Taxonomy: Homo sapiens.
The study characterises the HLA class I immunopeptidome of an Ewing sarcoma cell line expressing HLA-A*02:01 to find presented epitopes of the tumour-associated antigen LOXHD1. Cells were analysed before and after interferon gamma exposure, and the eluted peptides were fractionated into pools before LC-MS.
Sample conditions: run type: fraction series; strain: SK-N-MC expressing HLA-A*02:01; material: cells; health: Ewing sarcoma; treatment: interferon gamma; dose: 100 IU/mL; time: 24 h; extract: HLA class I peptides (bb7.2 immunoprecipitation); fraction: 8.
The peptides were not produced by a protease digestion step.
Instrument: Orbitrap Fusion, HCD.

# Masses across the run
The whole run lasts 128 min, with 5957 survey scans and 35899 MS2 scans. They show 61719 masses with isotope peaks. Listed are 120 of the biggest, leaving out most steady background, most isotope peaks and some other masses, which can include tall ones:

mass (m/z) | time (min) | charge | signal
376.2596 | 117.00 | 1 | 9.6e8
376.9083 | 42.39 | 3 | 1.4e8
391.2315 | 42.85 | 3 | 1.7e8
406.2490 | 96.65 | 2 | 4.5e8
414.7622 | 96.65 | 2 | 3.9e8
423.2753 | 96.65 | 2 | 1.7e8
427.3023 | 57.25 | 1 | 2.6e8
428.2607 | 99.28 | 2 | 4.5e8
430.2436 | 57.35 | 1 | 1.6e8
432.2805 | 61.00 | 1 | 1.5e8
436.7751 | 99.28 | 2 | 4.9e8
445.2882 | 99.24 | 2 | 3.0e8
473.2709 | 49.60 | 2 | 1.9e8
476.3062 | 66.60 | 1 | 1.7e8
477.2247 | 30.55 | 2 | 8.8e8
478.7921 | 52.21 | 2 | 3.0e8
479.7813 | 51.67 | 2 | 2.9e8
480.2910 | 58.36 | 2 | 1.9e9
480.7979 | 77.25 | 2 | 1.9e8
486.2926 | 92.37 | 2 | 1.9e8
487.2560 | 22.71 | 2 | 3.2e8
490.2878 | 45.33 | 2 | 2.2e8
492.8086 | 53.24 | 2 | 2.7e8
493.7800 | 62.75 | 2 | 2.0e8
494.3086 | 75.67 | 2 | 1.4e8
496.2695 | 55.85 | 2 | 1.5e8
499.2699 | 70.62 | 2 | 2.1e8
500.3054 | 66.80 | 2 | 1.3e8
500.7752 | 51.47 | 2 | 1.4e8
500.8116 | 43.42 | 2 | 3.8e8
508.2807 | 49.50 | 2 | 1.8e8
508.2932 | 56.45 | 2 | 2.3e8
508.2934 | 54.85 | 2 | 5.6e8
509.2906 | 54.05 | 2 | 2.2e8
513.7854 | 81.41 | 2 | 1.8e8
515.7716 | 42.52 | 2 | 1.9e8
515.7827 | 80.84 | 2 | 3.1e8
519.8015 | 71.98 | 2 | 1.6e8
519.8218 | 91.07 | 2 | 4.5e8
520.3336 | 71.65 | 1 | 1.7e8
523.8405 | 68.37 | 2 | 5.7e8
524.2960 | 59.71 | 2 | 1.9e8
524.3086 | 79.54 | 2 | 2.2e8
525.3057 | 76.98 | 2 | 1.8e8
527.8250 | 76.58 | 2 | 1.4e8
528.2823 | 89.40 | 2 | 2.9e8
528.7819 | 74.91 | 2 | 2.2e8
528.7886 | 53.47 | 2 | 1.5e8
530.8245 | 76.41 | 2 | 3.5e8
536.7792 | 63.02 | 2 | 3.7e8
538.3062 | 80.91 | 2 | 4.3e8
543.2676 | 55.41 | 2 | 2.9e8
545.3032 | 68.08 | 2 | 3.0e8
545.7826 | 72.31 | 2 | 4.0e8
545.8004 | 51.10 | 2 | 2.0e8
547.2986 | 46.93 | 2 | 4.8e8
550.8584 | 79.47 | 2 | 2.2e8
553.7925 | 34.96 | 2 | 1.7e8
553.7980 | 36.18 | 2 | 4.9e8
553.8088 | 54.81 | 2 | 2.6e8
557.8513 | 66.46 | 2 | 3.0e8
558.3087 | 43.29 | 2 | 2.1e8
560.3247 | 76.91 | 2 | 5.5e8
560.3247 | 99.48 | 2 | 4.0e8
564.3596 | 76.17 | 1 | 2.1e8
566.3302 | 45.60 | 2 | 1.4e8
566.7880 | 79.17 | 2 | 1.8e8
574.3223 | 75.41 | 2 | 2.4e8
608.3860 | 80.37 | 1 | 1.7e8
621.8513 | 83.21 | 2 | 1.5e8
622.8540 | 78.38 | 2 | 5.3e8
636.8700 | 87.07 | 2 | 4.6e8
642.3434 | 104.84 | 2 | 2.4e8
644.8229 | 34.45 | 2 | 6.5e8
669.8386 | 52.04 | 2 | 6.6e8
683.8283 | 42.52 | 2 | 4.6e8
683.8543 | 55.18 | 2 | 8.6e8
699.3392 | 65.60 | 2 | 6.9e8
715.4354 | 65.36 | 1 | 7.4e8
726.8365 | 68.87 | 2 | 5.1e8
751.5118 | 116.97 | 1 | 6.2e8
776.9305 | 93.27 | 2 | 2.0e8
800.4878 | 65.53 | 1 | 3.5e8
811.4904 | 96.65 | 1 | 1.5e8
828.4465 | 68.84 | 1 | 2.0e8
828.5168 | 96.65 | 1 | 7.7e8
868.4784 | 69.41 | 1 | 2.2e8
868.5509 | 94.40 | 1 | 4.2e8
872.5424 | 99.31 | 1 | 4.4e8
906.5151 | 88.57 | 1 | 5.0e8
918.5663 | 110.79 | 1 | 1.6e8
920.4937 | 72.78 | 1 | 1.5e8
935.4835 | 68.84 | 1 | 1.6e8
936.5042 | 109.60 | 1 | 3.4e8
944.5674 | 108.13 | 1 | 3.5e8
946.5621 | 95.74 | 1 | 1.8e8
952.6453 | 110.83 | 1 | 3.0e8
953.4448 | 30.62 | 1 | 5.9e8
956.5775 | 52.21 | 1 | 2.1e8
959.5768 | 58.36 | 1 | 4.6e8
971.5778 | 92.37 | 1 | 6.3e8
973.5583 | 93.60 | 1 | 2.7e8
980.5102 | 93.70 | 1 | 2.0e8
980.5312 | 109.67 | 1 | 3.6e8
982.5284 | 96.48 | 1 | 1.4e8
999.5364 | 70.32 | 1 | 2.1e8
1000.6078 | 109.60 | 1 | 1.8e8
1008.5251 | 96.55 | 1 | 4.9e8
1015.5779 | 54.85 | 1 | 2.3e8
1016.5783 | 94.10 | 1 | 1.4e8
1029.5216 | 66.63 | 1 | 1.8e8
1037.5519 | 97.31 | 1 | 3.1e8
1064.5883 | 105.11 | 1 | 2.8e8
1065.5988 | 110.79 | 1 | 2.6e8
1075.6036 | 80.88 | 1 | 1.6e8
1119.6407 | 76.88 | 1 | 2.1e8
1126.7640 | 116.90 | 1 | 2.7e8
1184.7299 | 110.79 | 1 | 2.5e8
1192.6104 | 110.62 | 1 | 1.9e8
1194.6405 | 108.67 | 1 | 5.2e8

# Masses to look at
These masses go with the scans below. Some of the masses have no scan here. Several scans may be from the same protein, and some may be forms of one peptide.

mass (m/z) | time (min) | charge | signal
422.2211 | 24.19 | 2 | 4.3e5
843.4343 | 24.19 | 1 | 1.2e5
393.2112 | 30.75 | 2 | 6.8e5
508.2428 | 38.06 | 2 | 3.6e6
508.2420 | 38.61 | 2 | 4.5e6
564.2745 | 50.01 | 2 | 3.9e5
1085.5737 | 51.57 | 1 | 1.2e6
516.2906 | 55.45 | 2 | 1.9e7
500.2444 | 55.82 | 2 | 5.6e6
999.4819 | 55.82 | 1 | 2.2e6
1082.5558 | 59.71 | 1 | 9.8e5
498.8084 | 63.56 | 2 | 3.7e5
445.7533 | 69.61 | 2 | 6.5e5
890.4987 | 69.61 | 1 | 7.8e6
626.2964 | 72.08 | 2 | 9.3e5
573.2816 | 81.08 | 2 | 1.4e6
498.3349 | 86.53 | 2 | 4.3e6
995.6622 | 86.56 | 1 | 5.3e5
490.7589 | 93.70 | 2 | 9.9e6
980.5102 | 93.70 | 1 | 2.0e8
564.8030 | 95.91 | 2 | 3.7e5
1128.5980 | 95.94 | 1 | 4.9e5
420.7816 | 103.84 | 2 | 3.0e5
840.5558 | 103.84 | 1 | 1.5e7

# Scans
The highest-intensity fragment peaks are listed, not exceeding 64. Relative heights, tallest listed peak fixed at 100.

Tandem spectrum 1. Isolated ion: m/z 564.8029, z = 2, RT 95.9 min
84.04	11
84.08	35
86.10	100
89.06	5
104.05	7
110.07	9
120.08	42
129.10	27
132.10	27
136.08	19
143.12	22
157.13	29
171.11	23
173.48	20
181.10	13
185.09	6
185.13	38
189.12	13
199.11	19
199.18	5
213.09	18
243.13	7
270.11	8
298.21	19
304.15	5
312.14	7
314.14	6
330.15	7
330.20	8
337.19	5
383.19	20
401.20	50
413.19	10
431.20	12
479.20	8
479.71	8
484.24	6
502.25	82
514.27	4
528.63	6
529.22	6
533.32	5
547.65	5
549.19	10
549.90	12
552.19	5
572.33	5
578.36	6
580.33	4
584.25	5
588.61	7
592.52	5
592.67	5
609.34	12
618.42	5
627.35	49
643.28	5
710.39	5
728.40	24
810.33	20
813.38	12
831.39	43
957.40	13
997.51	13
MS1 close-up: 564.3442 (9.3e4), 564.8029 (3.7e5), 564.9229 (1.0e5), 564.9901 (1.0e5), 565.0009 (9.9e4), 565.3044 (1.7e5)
Assignment: ALLPTMTPDGL
Conf.: very high, 99%
Other contenders: -
From: Splicing factor U2AF 65 kDa subunit (U2AF2, P26368)
Labelled peaks:
86.10: L/I immonium
104.05: M immonium
132.10: y1
157.13: a2
171.11: y2-H2O
181.10: int. PT-H2O
185.09: int. PD-CO
185.13: b2
189.12: y2
199.11: int. PT
213.09: int. PD
270.11: int. PDG
298.21: b3
304.15: y3
312.14: int. PTM-H2O
314.14: int. TPD
330.15: int. PTM
383.19: y4-H2O
401.20: y4
431.20: int. PTMT
484.24: y5-H2O
502.25: y5
609.34: b6-H2O
627.35: b6
643.28: int. PTMTPD
710.39: b7-H2O
728.40: b7
813.38: y8-H2O
831.39: y8
997.51: b10

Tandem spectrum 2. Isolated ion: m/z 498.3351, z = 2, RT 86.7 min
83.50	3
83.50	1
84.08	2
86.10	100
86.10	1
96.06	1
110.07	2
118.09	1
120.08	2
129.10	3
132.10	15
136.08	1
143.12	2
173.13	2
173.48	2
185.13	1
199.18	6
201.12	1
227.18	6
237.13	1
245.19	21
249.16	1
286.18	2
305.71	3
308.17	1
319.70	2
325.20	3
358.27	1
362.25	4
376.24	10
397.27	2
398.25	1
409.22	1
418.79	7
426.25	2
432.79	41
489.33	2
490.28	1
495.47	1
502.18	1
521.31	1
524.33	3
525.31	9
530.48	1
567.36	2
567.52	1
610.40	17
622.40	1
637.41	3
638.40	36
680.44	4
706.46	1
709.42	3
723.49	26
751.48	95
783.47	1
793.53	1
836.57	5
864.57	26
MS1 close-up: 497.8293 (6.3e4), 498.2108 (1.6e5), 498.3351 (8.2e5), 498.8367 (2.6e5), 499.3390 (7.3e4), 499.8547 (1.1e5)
Assignment: APRTVLLLL
Conf.: high, 90%
Other contenders: -
From: HLA class I histocompatibility antigen, B alpha chain (HLA-B, P01889)
Labelled peaks:
86.10: L/I immonium
132.10: y1
173.13: int. TV-CO
201.12: int. TV
227.18: y2-H2O
245.19: y2
308.17: b3-NH3
319.70: b6++
325.20: b3
358.27: y3
376.24: b7++
398.25: a4
409.22: b4-NH3
426.25: b4
432.79: b8++
489.33: precursor-H2O++
525.31: b5
567.36: int. PRTVL
610.40: a6
638.40: b6
680.44: int. PRTVLL
723.49: a7
751.48: b7
836.57: a8
864.57: b8

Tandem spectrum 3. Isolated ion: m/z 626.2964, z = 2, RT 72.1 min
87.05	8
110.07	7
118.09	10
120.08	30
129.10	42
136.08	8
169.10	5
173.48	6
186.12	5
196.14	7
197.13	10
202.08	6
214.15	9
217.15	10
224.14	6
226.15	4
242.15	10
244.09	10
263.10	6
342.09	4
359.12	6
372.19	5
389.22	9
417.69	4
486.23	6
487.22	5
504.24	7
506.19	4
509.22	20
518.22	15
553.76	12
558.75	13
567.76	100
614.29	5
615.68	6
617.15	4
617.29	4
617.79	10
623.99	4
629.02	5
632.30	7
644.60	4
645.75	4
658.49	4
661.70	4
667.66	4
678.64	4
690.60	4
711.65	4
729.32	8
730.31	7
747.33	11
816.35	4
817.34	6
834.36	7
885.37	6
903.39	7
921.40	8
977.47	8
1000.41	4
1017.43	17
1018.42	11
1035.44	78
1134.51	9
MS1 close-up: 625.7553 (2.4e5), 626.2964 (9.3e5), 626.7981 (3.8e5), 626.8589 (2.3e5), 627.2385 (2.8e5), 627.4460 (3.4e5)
Assignment: QLFDQDSSNVV
Conf.: very high, 99%
Other contenders: -
From: TBC1 domain family member 17 (TBC1D17, Q9HA65)
Labelled peaks:
87.05: N immonium
118.09: y1
120.08: F immonium
202.08: int. SN
214.15: a2
217.15: y2
224.14: b2-H2O
242.15: b2
244.09: int. DQ
263.10: int. FD
359.12: int. DQD
372.19: b3-NH3
389.22: b3
486.23: b4-H2O
487.22: b4-NH3
504.24: b4
506.19: int. FDQD
614.29: b5-H2O
617.29: precursor-H2O++
617.79: precursor-NH3++
632.30: b5
729.32: b6-H2O
747.33: b6
816.35: b7-H2O
817.34: b7-NH3
834.36: b7
903.39: b8-H2O
921.40: b8
1017.43: b9-H2O
1035.44: b9
1134.51: b10

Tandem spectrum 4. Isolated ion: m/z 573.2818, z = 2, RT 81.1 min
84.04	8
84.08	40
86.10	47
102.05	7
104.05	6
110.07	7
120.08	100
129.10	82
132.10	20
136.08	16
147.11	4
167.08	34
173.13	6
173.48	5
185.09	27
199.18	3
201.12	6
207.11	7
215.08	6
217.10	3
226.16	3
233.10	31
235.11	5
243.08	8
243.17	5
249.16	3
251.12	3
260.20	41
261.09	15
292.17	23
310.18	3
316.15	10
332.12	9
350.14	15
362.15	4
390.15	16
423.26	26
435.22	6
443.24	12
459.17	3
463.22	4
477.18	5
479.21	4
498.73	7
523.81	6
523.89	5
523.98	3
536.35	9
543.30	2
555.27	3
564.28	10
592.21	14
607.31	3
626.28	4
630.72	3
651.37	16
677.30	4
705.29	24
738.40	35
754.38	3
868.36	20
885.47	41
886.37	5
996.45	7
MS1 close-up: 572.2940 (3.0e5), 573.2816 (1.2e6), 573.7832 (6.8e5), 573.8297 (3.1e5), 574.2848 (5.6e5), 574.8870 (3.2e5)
Assignment: EMFSDIYKI
Conf.: very high, 99%
Other contenders: -
From: Translationally-controlled tumor protein (TPT1, P13693) (or a close relative)
Labelled peaks:
84.04: E-H2O immonium
84.08: K-NH3 immonium
86.10: L/I immonium
102.05: a1
104.05: M immonium
120.08: F immonium
132.10: y1
136.08: Y immonium
207.11: int. FS-CO
217.10: int. FS-H2O
233.10: a2
235.11: int. FS
243.08: b2-H2O
243.17: y2-NH3
260.20: y2
261.09: b2
292.17: int. YK
316.15: int. SDI
332.12: int. FSD-H2O
350.14: int. FSD
390.15: b3-H2O
423.26: y3
443.24: y7++
463.22: int. FSDI
477.18: b4-H2O
479.21: int. SDIY
498.73: b8-H2O++
536.35: y4
564.28: precursor-H2O++
592.21: b5-H2O
651.37: y5
705.29: b6-H2O
738.40: y6
868.36: b7-H2O
885.47: y7
886.37: b7
996.45: b8-H2O

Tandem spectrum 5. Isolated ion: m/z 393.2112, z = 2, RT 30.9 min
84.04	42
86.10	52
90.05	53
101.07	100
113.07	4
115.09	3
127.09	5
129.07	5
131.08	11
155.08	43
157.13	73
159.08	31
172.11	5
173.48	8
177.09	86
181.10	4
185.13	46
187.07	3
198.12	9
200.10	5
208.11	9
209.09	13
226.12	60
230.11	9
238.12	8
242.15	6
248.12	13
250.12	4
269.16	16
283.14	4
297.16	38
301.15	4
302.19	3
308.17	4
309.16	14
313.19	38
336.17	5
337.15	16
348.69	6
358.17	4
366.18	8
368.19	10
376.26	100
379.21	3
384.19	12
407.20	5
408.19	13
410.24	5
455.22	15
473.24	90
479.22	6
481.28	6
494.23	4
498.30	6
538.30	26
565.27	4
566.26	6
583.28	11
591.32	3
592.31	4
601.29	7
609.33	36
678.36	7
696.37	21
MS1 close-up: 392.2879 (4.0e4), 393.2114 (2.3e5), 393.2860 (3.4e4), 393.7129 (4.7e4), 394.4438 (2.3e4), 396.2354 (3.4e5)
Assignment: ALQPGAASA
Conf.: moderate, 75%
Other contenders: LAQPQASA [very low, 20%]
Another sequence also explains some of the peaks.
From: Neutral amino acid transporter B(0) (SLC1A5, Q15758), if the peptide is right
Labelled peaks for the first candidate:
84.04: Q-NH3 immonium
86.10: L/I immonium
90.05: y1
101.07: Q immonium
127.09: int. PG-CO
129.07: int. GA
155.08: int. PG
157.13: a2
159.08: y2-H2O
177.09: y2
185.13: b2
198.12: int. QP-CO
200.10: int. GAA
226.12: int. QP
230.11: y3-H2O
242.15: int. LQ
248.12: y3
283.14: int. QPG
297.16: int. PGAA
301.15: y4-H2O
313.19: b3
358.17: y5-H2O
384.19: int. PGAAS
410.24: b4
455.22: y6-H2O
473.24: y6
538.30: b6
583.28: y7-H2O
591.32: b7-H2O
592.31: b7-NH3
601.29: y7
609.33: b7
678.36: b8-H2O
696.37: b8

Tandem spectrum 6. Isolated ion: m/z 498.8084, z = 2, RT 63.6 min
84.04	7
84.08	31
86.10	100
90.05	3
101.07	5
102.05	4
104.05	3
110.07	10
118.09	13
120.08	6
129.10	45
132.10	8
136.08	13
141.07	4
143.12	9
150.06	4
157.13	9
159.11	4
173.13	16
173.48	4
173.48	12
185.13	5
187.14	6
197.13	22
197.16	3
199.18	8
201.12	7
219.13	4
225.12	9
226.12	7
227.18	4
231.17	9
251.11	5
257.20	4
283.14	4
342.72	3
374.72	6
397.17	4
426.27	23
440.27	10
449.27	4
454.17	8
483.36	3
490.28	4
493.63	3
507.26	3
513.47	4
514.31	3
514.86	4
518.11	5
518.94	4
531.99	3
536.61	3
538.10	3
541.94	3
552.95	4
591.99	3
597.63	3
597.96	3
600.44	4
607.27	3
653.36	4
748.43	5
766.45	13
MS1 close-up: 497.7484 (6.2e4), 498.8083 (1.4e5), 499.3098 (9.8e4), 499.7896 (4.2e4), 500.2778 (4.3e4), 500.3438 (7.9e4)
Assignment: (-17.03)-QLGDKKLLV
Conf.: moderate, 80%
Other contenders: other [very low, 20%]
From: Splicing factor U2AF 65 kDa subunit (U2AF2, P26368), if the peptide is right
Labelled peaks:
84.04: a1
84.08: K-NH3 immonium
86.10: L/I immonium
101.07: Q immonium
118.09: y1
197.13: a2
225.12: b2
231.17: y2
374.72: b7-H2O++
397.17: b4
440.27: b8++
483.36: int. KKLL
507.26: b5-H2O
600.44: y5
653.36: b6
748.43: b7-H2O
766.45: b7

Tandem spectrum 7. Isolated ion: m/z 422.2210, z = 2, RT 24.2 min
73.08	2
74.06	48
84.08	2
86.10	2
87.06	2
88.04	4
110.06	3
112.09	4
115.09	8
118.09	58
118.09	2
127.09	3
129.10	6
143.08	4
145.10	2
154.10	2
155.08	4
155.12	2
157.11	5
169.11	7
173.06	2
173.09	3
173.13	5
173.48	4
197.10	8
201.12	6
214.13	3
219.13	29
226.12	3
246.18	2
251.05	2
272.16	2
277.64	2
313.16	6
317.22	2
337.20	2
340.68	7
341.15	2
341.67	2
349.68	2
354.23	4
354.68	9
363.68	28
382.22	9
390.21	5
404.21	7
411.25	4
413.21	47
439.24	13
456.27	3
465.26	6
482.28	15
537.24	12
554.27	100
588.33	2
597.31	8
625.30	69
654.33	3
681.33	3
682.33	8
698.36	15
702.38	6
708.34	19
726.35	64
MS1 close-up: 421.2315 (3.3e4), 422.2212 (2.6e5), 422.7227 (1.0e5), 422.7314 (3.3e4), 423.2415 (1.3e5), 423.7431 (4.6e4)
Assignment: RGPAGDATV
Conf.: very high, 99%
Other contenders: -
From: Neutral amino acid transporter B(0) (SLC1A5, Q15758)
Labelled peaks:
74.06: T immonium
88.04: D immonium
112.09: R-NH3 immonium
118.09: y1
127.09: int. GP-CO
145.10: int. AT-CO
155.08: int. GP
173.06: int. GD
173.09: int. AT
197.10: b2-NH3
201.12: y2-H2O
214.13: b2
219.13: y2
226.12: int. GPA
272.16: y3-H2O
277.64: b6++
313.16: b7++
341.15: int. PAGD
354.23: a4
354.68: b8-H2O++
363.68: b8++
382.22: b4
411.25: a5
413.21: precursor-H2O++
439.24: b5
537.24: b6-NH3
554.27: b6
597.31: a7
625.30: b7
698.36: a8
708.34: b8-H2O
726.35: b8

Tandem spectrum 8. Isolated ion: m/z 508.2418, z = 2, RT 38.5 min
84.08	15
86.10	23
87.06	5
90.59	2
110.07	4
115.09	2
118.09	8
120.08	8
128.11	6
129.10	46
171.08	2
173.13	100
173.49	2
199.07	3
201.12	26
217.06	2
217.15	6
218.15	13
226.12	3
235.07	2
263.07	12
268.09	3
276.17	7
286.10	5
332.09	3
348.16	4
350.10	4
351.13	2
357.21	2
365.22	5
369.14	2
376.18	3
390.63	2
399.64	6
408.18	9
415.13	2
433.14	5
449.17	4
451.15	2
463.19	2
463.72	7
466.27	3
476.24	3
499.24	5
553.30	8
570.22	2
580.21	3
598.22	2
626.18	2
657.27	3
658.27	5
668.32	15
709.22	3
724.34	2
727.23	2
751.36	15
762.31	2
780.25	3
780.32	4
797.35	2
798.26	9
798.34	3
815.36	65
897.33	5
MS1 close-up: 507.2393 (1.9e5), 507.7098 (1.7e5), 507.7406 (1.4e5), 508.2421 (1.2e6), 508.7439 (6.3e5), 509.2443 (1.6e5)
Assignment: SIM(+15.99)DSTFKA
Conf.: very high, 99%
Other contenders: -
From: Ataxin-7-like protein 1 (ATXN7L1, Q9ULK2)
Labelled peaks:
84.08: K-NH3 immonium
86.10: L/I immonium
120.08: F immonium
173.13: a2
201.12: b2
218.15: y2
235.07: int. M(+15.99)D-CO
263.07: int. M(+15.99)D
276.17: int. FK
332.09: int. M(+15.99)DS-H2O
348.16: b3
350.10: int. M(+15.99)DS
365.22: y3
376.18: y7-CH4SO++
408.18: y7++
451.15: int. M(+15.99)DST
463.19: b4
463.72: b8++
466.27: y4
476.24: precursor-CH4SO++
499.24: precursor-H2O++
553.30: y5
668.32: y6
751.36: y7-CH4SO
780.32: b7-H2O
797.35: y7-H2O
798.34: b7
815.36: y7

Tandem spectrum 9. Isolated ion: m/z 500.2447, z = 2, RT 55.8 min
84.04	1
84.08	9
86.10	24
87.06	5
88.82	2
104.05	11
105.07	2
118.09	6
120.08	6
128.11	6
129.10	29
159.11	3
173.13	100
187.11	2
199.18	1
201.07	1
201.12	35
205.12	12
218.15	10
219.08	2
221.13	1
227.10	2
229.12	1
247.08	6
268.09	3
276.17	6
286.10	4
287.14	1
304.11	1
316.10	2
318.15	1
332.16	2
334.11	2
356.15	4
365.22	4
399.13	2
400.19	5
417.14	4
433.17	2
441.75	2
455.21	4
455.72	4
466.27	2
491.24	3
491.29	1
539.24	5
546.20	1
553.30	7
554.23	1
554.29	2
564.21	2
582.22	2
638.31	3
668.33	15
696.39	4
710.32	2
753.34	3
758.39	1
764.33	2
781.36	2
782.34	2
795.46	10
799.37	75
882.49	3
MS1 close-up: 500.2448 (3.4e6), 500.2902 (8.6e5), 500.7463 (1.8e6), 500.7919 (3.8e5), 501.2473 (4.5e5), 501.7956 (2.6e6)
Against scan 8, the neutral mass is about 15.99 Da lighter. The peaks in common include scan 8's b2, y2, y3, y4, y5 and y6. Shifted by that mass, divided by the ion's charge: that scan's b3 to 332.16, b7 to 782.34, b8++ to 455.72, y7 to 799.37, y7++ to 400.19.
Assignment: SIMDSTFKA
Conf.: very high, 99%
Other contenders: -
From: Ataxin-7-like protein 1 (ATXN7L1, Q9ULK2)
Labelled peaks:
84.08: K-NH3 immonium
86.10: L/I immonium
104.05: M immonium
120.08: F immonium
173.13: a2
201.12: b2
218.15: y2
219.08: int. MD-CO
247.08: int. MD
276.17: int. FK
286.10: int. DST-H2O
304.11: int. DST
316.10: int. MDS-H2O
332.16: b3
334.11: int. MDS
365.22: y3
400.19: y7++
455.72: b8++
466.27: y4
491.24: precursor-H2O++
553.30: y5
668.33: y6
764.33: b7-H2O
781.36: y7-H2O
782.34: b7
799.37: y7

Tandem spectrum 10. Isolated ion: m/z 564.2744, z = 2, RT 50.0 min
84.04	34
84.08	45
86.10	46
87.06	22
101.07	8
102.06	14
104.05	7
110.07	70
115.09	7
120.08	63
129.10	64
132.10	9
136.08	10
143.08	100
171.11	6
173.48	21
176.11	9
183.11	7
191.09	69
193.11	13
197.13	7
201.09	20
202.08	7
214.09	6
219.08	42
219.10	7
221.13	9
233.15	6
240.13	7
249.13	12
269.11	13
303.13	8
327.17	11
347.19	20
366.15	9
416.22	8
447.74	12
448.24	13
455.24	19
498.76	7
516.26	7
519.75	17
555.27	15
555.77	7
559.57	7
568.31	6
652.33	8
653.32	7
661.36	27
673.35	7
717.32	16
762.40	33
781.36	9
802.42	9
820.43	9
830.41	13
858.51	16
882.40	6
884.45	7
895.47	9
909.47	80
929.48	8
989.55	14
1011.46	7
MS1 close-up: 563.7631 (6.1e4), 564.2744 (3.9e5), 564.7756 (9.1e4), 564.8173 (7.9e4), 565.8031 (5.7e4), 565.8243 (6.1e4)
Assignment: SMFTSNLKEA
Conf.: very high, 99%
Other contenders: -
From: Kelch repeat and BTB domain-containing protein 4 (KBTBD4, Q9NVX7)
Labelled peaks:
84.04: E-H2O immonium
84.08: K-NH3 immonium
86.10: L/I immonium
87.06: N immonium
102.06: E immonium
104.05: M immonium
120.08: F immonium
191.09: a2
201.09: y2-H2O
202.08: int. SN
219.08: b2
219.10: y2
221.13: int. FT-CO
249.13: int. FT
303.13: int. TSN
347.19: y3
366.15: b3
416.22: int. TSNL
455.24: y8++
519.75: b9++
555.27: precursor-H2O++
555.77: precursor-NH3++
661.36: y6
762.40: y7
781.36: b7
909.47: y8

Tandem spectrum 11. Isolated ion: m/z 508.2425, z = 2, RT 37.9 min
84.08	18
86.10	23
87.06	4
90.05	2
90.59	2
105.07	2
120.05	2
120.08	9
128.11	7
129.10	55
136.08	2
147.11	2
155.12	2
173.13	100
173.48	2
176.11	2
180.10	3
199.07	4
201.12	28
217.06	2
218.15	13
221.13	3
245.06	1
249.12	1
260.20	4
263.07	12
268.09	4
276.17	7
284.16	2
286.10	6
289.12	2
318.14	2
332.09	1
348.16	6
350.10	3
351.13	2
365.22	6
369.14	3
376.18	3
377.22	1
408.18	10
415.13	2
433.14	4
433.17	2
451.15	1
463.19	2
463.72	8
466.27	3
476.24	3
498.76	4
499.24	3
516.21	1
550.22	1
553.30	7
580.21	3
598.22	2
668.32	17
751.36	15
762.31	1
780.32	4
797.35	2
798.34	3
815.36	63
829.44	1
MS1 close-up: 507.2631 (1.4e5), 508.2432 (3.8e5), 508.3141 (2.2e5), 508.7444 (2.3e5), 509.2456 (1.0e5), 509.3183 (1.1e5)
The same precursor as scan 8. The peaks in common include that scan's b8++, y2, y3, y4, y5, y6, y7 and y7++.
Assignment: SIM(+15.99)DSTFKA
Conf.: very high, 99%
Other contenders: -
From: Ataxin-7-like protein 1 (ATXN7L1, Q9ULK2)
Labelled peaks:
84.08: K-NH3 immonium
86.10: L/I immonium
90.05: y1
120.08: F immonium
173.13: a2
201.12: b2
218.15: y2
221.13: int. TF-CO
249.12: int. TF
263.07: int. M(+15.99)D
276.17: int. FK
284.16: b3-CH4SO
332.09: int. M(+15.99)DS-H2O
348.16: b3
350.10: int. M(+15.99)DS
365.22: y3
376.18: y7-CH4SO++
377.22: int. TFK
408.18: y7++
451.15: int. M(+15.99)DST
463.19: b4
463.72: b8++
466.27: y4
476.24: precursor-CH4SO++
499.24: precursor-H2O++
550.22: b5
553.30: y5
668.32: y6
751.36: y7-CH4SO
780.32: b7-H2O
797.35: y7-H2O
798.34: b7
815.36: y7

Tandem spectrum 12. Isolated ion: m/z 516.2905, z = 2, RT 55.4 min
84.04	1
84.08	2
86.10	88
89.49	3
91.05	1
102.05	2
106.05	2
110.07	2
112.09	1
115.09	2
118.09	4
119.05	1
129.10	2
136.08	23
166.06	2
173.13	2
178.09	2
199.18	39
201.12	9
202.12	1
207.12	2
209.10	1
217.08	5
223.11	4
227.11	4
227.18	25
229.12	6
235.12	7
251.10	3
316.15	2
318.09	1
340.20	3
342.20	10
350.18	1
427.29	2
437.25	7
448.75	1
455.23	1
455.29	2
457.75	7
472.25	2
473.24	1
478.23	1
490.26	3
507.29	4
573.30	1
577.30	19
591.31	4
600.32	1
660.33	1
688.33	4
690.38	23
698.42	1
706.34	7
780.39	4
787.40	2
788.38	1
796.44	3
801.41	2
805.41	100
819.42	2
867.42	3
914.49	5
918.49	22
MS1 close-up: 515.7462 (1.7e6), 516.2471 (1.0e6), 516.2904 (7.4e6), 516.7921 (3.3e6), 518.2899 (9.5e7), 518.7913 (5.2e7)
Assignment: ILDISRSEV
Conf.: very high, 99%
Other contenders: -
From: Protein GPR107 (GPR107, Q5VW38)
Labelled peaks:
84.04: E-H2O immonium
86.10: L/I immonium
102.05: E immonium
112.09: R-NH3 immonium
118.09: y1
173.13: int. IS-CO
199.18: a2
201.12: int. IS
217.08: int. SE
227.18: b2
229.12: y2-H2O
316.15: y3-H2O
342.20: b3
427.29: a4
448.75: b8-H2O++
455.29: b4
457.75: b8++
472.25: y4-H2O
473.24: y4-NH3
490.26: y4
507.29: precursor-H2O++
577.30: y5
690.38: y6
698.42: b6
787.40: y7-H2O
788.38: y7-NH3
805.41: y7
914.49: b8
918.49: y8
Likely also present: YSDDIPHAL/2 at m/z 515.75, with b2 251.10, y3 340.20, y4 437.25, y7 780.39, y8 867.42

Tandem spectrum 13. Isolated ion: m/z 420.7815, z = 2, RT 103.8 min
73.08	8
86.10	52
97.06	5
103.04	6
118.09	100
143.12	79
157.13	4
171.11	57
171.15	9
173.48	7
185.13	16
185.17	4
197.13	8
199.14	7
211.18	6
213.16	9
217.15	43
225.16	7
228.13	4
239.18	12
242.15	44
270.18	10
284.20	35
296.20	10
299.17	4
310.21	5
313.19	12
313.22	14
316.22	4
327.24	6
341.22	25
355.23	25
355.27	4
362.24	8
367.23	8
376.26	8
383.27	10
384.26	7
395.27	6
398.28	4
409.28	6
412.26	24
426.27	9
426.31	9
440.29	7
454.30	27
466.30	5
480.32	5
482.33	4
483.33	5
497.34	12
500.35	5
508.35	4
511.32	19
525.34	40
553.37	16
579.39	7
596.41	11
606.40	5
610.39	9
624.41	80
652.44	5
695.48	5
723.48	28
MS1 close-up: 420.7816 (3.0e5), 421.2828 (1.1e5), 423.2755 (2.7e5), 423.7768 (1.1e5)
Assignment: GLAVLAVVV
Conf.: high, 95%
Other contenders: -
From: HLA class I histocompatibility antigen, B alpha chain (HLA-B, P01889)
Labelled peaks:
86.10: L/I immonium
118.09: y1
143.12: a2
157.13: int. LA-CO
171.11: b2
185.13: int. LA
185.17: int. VL-CO
199.14: y2-H2O
213.16: int. VL
217.15: y2
242.15: b3
270.18: int. AVV
284.20: int. LAV
313.22: a4
316.22: y3
341.22: b4
355.23: int. AVLA
383.27: int. VLAV
426.31: a5
454.30: b5
497.34: a6
500.35: y5
525.34: b6
596.41: a7
606.40: b7-H2O
624.41: b7
695.48: a8
723.48: b8

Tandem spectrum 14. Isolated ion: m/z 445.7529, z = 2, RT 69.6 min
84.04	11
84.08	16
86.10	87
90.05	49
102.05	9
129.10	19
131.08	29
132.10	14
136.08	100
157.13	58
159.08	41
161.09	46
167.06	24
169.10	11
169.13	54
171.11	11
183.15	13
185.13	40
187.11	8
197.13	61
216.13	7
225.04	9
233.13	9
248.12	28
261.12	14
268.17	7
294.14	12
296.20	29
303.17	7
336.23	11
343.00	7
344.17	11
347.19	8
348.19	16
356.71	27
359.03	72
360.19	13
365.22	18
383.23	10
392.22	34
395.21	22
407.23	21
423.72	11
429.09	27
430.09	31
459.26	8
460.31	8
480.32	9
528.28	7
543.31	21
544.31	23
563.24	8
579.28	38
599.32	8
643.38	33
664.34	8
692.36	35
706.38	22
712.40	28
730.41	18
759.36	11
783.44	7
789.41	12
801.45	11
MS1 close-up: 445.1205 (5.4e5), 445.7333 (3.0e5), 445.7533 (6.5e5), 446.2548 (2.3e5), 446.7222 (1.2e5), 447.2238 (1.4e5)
Assignment: ALYPVVSAA
Conf.: very high, 99%
Other contenders: -
From: Ribonuclease H2 subunit A (RNASEH2A, O75792)
Labelled peaks:
86.10: L/I immonium
90.05: y1
131.08: int. SA-CO
136.08: Y immonium
157.13: a2
159.08: int. SA
161.09: y2
169.10: int. VS-H2O
169.13: int. PV-CO
185.13: b2
187.11: int. VS
197.13: int. PV
233.13: int. YP-CO
248.12: y3
261.12: int. YP
296.20: int. PVV
347.19: y4
348.19: b3
360.19: int. YPV
383.23: int. PVVS
459.26: int. YPVV
543.31: y6
544.31: b5
643.38: b6
706.38: y7
712.40: b7-H2O
730.41: b7
783.44: b8-H2O
801.45: b8

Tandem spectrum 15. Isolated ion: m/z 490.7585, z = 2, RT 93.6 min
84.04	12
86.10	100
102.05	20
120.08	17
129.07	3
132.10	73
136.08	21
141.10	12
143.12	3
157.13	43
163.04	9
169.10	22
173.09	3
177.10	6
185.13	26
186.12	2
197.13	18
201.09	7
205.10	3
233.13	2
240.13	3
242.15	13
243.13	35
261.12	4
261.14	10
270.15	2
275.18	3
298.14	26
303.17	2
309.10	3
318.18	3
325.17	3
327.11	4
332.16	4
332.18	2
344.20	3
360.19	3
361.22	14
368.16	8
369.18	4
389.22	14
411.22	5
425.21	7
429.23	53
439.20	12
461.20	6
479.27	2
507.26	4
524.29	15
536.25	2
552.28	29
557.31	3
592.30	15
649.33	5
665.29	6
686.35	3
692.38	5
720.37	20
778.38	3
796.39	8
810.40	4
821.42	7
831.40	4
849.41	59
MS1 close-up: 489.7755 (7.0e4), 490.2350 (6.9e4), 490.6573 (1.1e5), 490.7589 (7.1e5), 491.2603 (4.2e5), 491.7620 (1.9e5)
Assignment: ALGFYPAEI
Conf.: very high, 99%
Other contenders: -
From: HLA class I histocompatibility antigen, B alpha chain (HLA-B, P01889) (or a close relative)
Labelled peaks:
84.04: E-H2O immonium
86.10: L/I immonium
102.05: E immonium
120.08: F immonium
132.10: y1
136.08: Y immonium
141.10: int. PA-CO
157.13: a2
169.10: int. PA
173.09: int. AE-CO
177.10: int. GF-CO
185.13: b2
201.09: int. AE
205.10: int. GF
233.13: int. YP-CO
242.15: b3
243.13: y2-H2O
261.12: int. YP
261.14: y2
298.14: int. PAE
318.18: int. LGF
332.16: int. YPA
332.18: y3
361.22: a4
368.16: int. GFY
389.22: b4
411.22: y4-H2O
429.23: y4
461.20: int. YPAE
524.29: a5
552.28: b5
592.30: y5
649.33: b6
692.38: a7
720.37: b7
778.38: y7-H2O
796.39: y7
821.42: a8
831.40: b8-H2O
849.41: b8

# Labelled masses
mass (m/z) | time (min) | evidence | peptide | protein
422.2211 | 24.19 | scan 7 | RGPAGDATV | SLC1A5
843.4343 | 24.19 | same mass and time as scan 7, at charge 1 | RGPAGDATV | SLC1A5
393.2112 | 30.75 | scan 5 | ALQPGAASA (uncertain) | SLC1A5, if the peptide is right
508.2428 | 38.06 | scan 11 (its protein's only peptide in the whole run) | SIM(+15.99)DSTFKA | ATXN7L1 (rests on one peptide)
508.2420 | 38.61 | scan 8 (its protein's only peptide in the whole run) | SIM(+15.99)DSTFKA | ATXN7L1 (rests on one peptide)
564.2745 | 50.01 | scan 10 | SMFTSNLKEA | KBTBD4
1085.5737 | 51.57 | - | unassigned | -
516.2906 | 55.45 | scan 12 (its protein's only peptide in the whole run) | ILDISRSEV | GPR107 (rests on one peptide)
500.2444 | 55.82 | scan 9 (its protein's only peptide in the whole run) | SIMDSTFKA | ATXN7L1 (rests on one peptide)
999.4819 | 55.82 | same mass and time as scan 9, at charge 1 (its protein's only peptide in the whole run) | SIMDSTFKA | ATXN7L1 (rests on one peptide)
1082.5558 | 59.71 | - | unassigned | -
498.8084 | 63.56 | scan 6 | (-17.03)-QLGDKKLLV (uncertain) | U2AF2, if the peptide is right
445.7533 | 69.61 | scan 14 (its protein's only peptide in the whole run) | ALYPVVSAA | RNASEH2A (rests on one peptide)
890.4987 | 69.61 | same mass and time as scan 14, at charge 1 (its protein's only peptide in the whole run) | ALYPVVSAA | RNASEH2A (rests on one peptide)
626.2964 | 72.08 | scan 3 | QLFDQDSSNVV | TBC1D17
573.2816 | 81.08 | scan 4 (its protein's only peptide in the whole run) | EMFSDIYKI | TPT1 (or a close relative) (rests on one peptide)
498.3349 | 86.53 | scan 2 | APRTVLLLL | HLA-B
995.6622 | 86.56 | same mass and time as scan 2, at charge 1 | APRTVLLLL | HLA-B
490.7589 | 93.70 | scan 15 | ALGFYPAEI | HLA-B (or a close relative)
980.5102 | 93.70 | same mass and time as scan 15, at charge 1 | ALGFYPAEI | HLA-B (or a close relative)
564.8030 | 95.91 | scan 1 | ALLPTMTPDGL | U2AF2
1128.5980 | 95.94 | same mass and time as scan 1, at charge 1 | ALLPTMTPDGL | U2AF2
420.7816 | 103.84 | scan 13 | GLAVLAVVV | HLA-B
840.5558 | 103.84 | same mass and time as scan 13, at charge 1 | GLAVLAVVV | HLA-B

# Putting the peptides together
- Scans 2, 13 and 15: 3 peptides of HLA class I histocompatibility antigen, B alpha chain (HLA-B, P01889). These scans cover residues 5-13, 229-237 and 314-322 of its 362 residues. 1 of the peptides could also come from a close relative.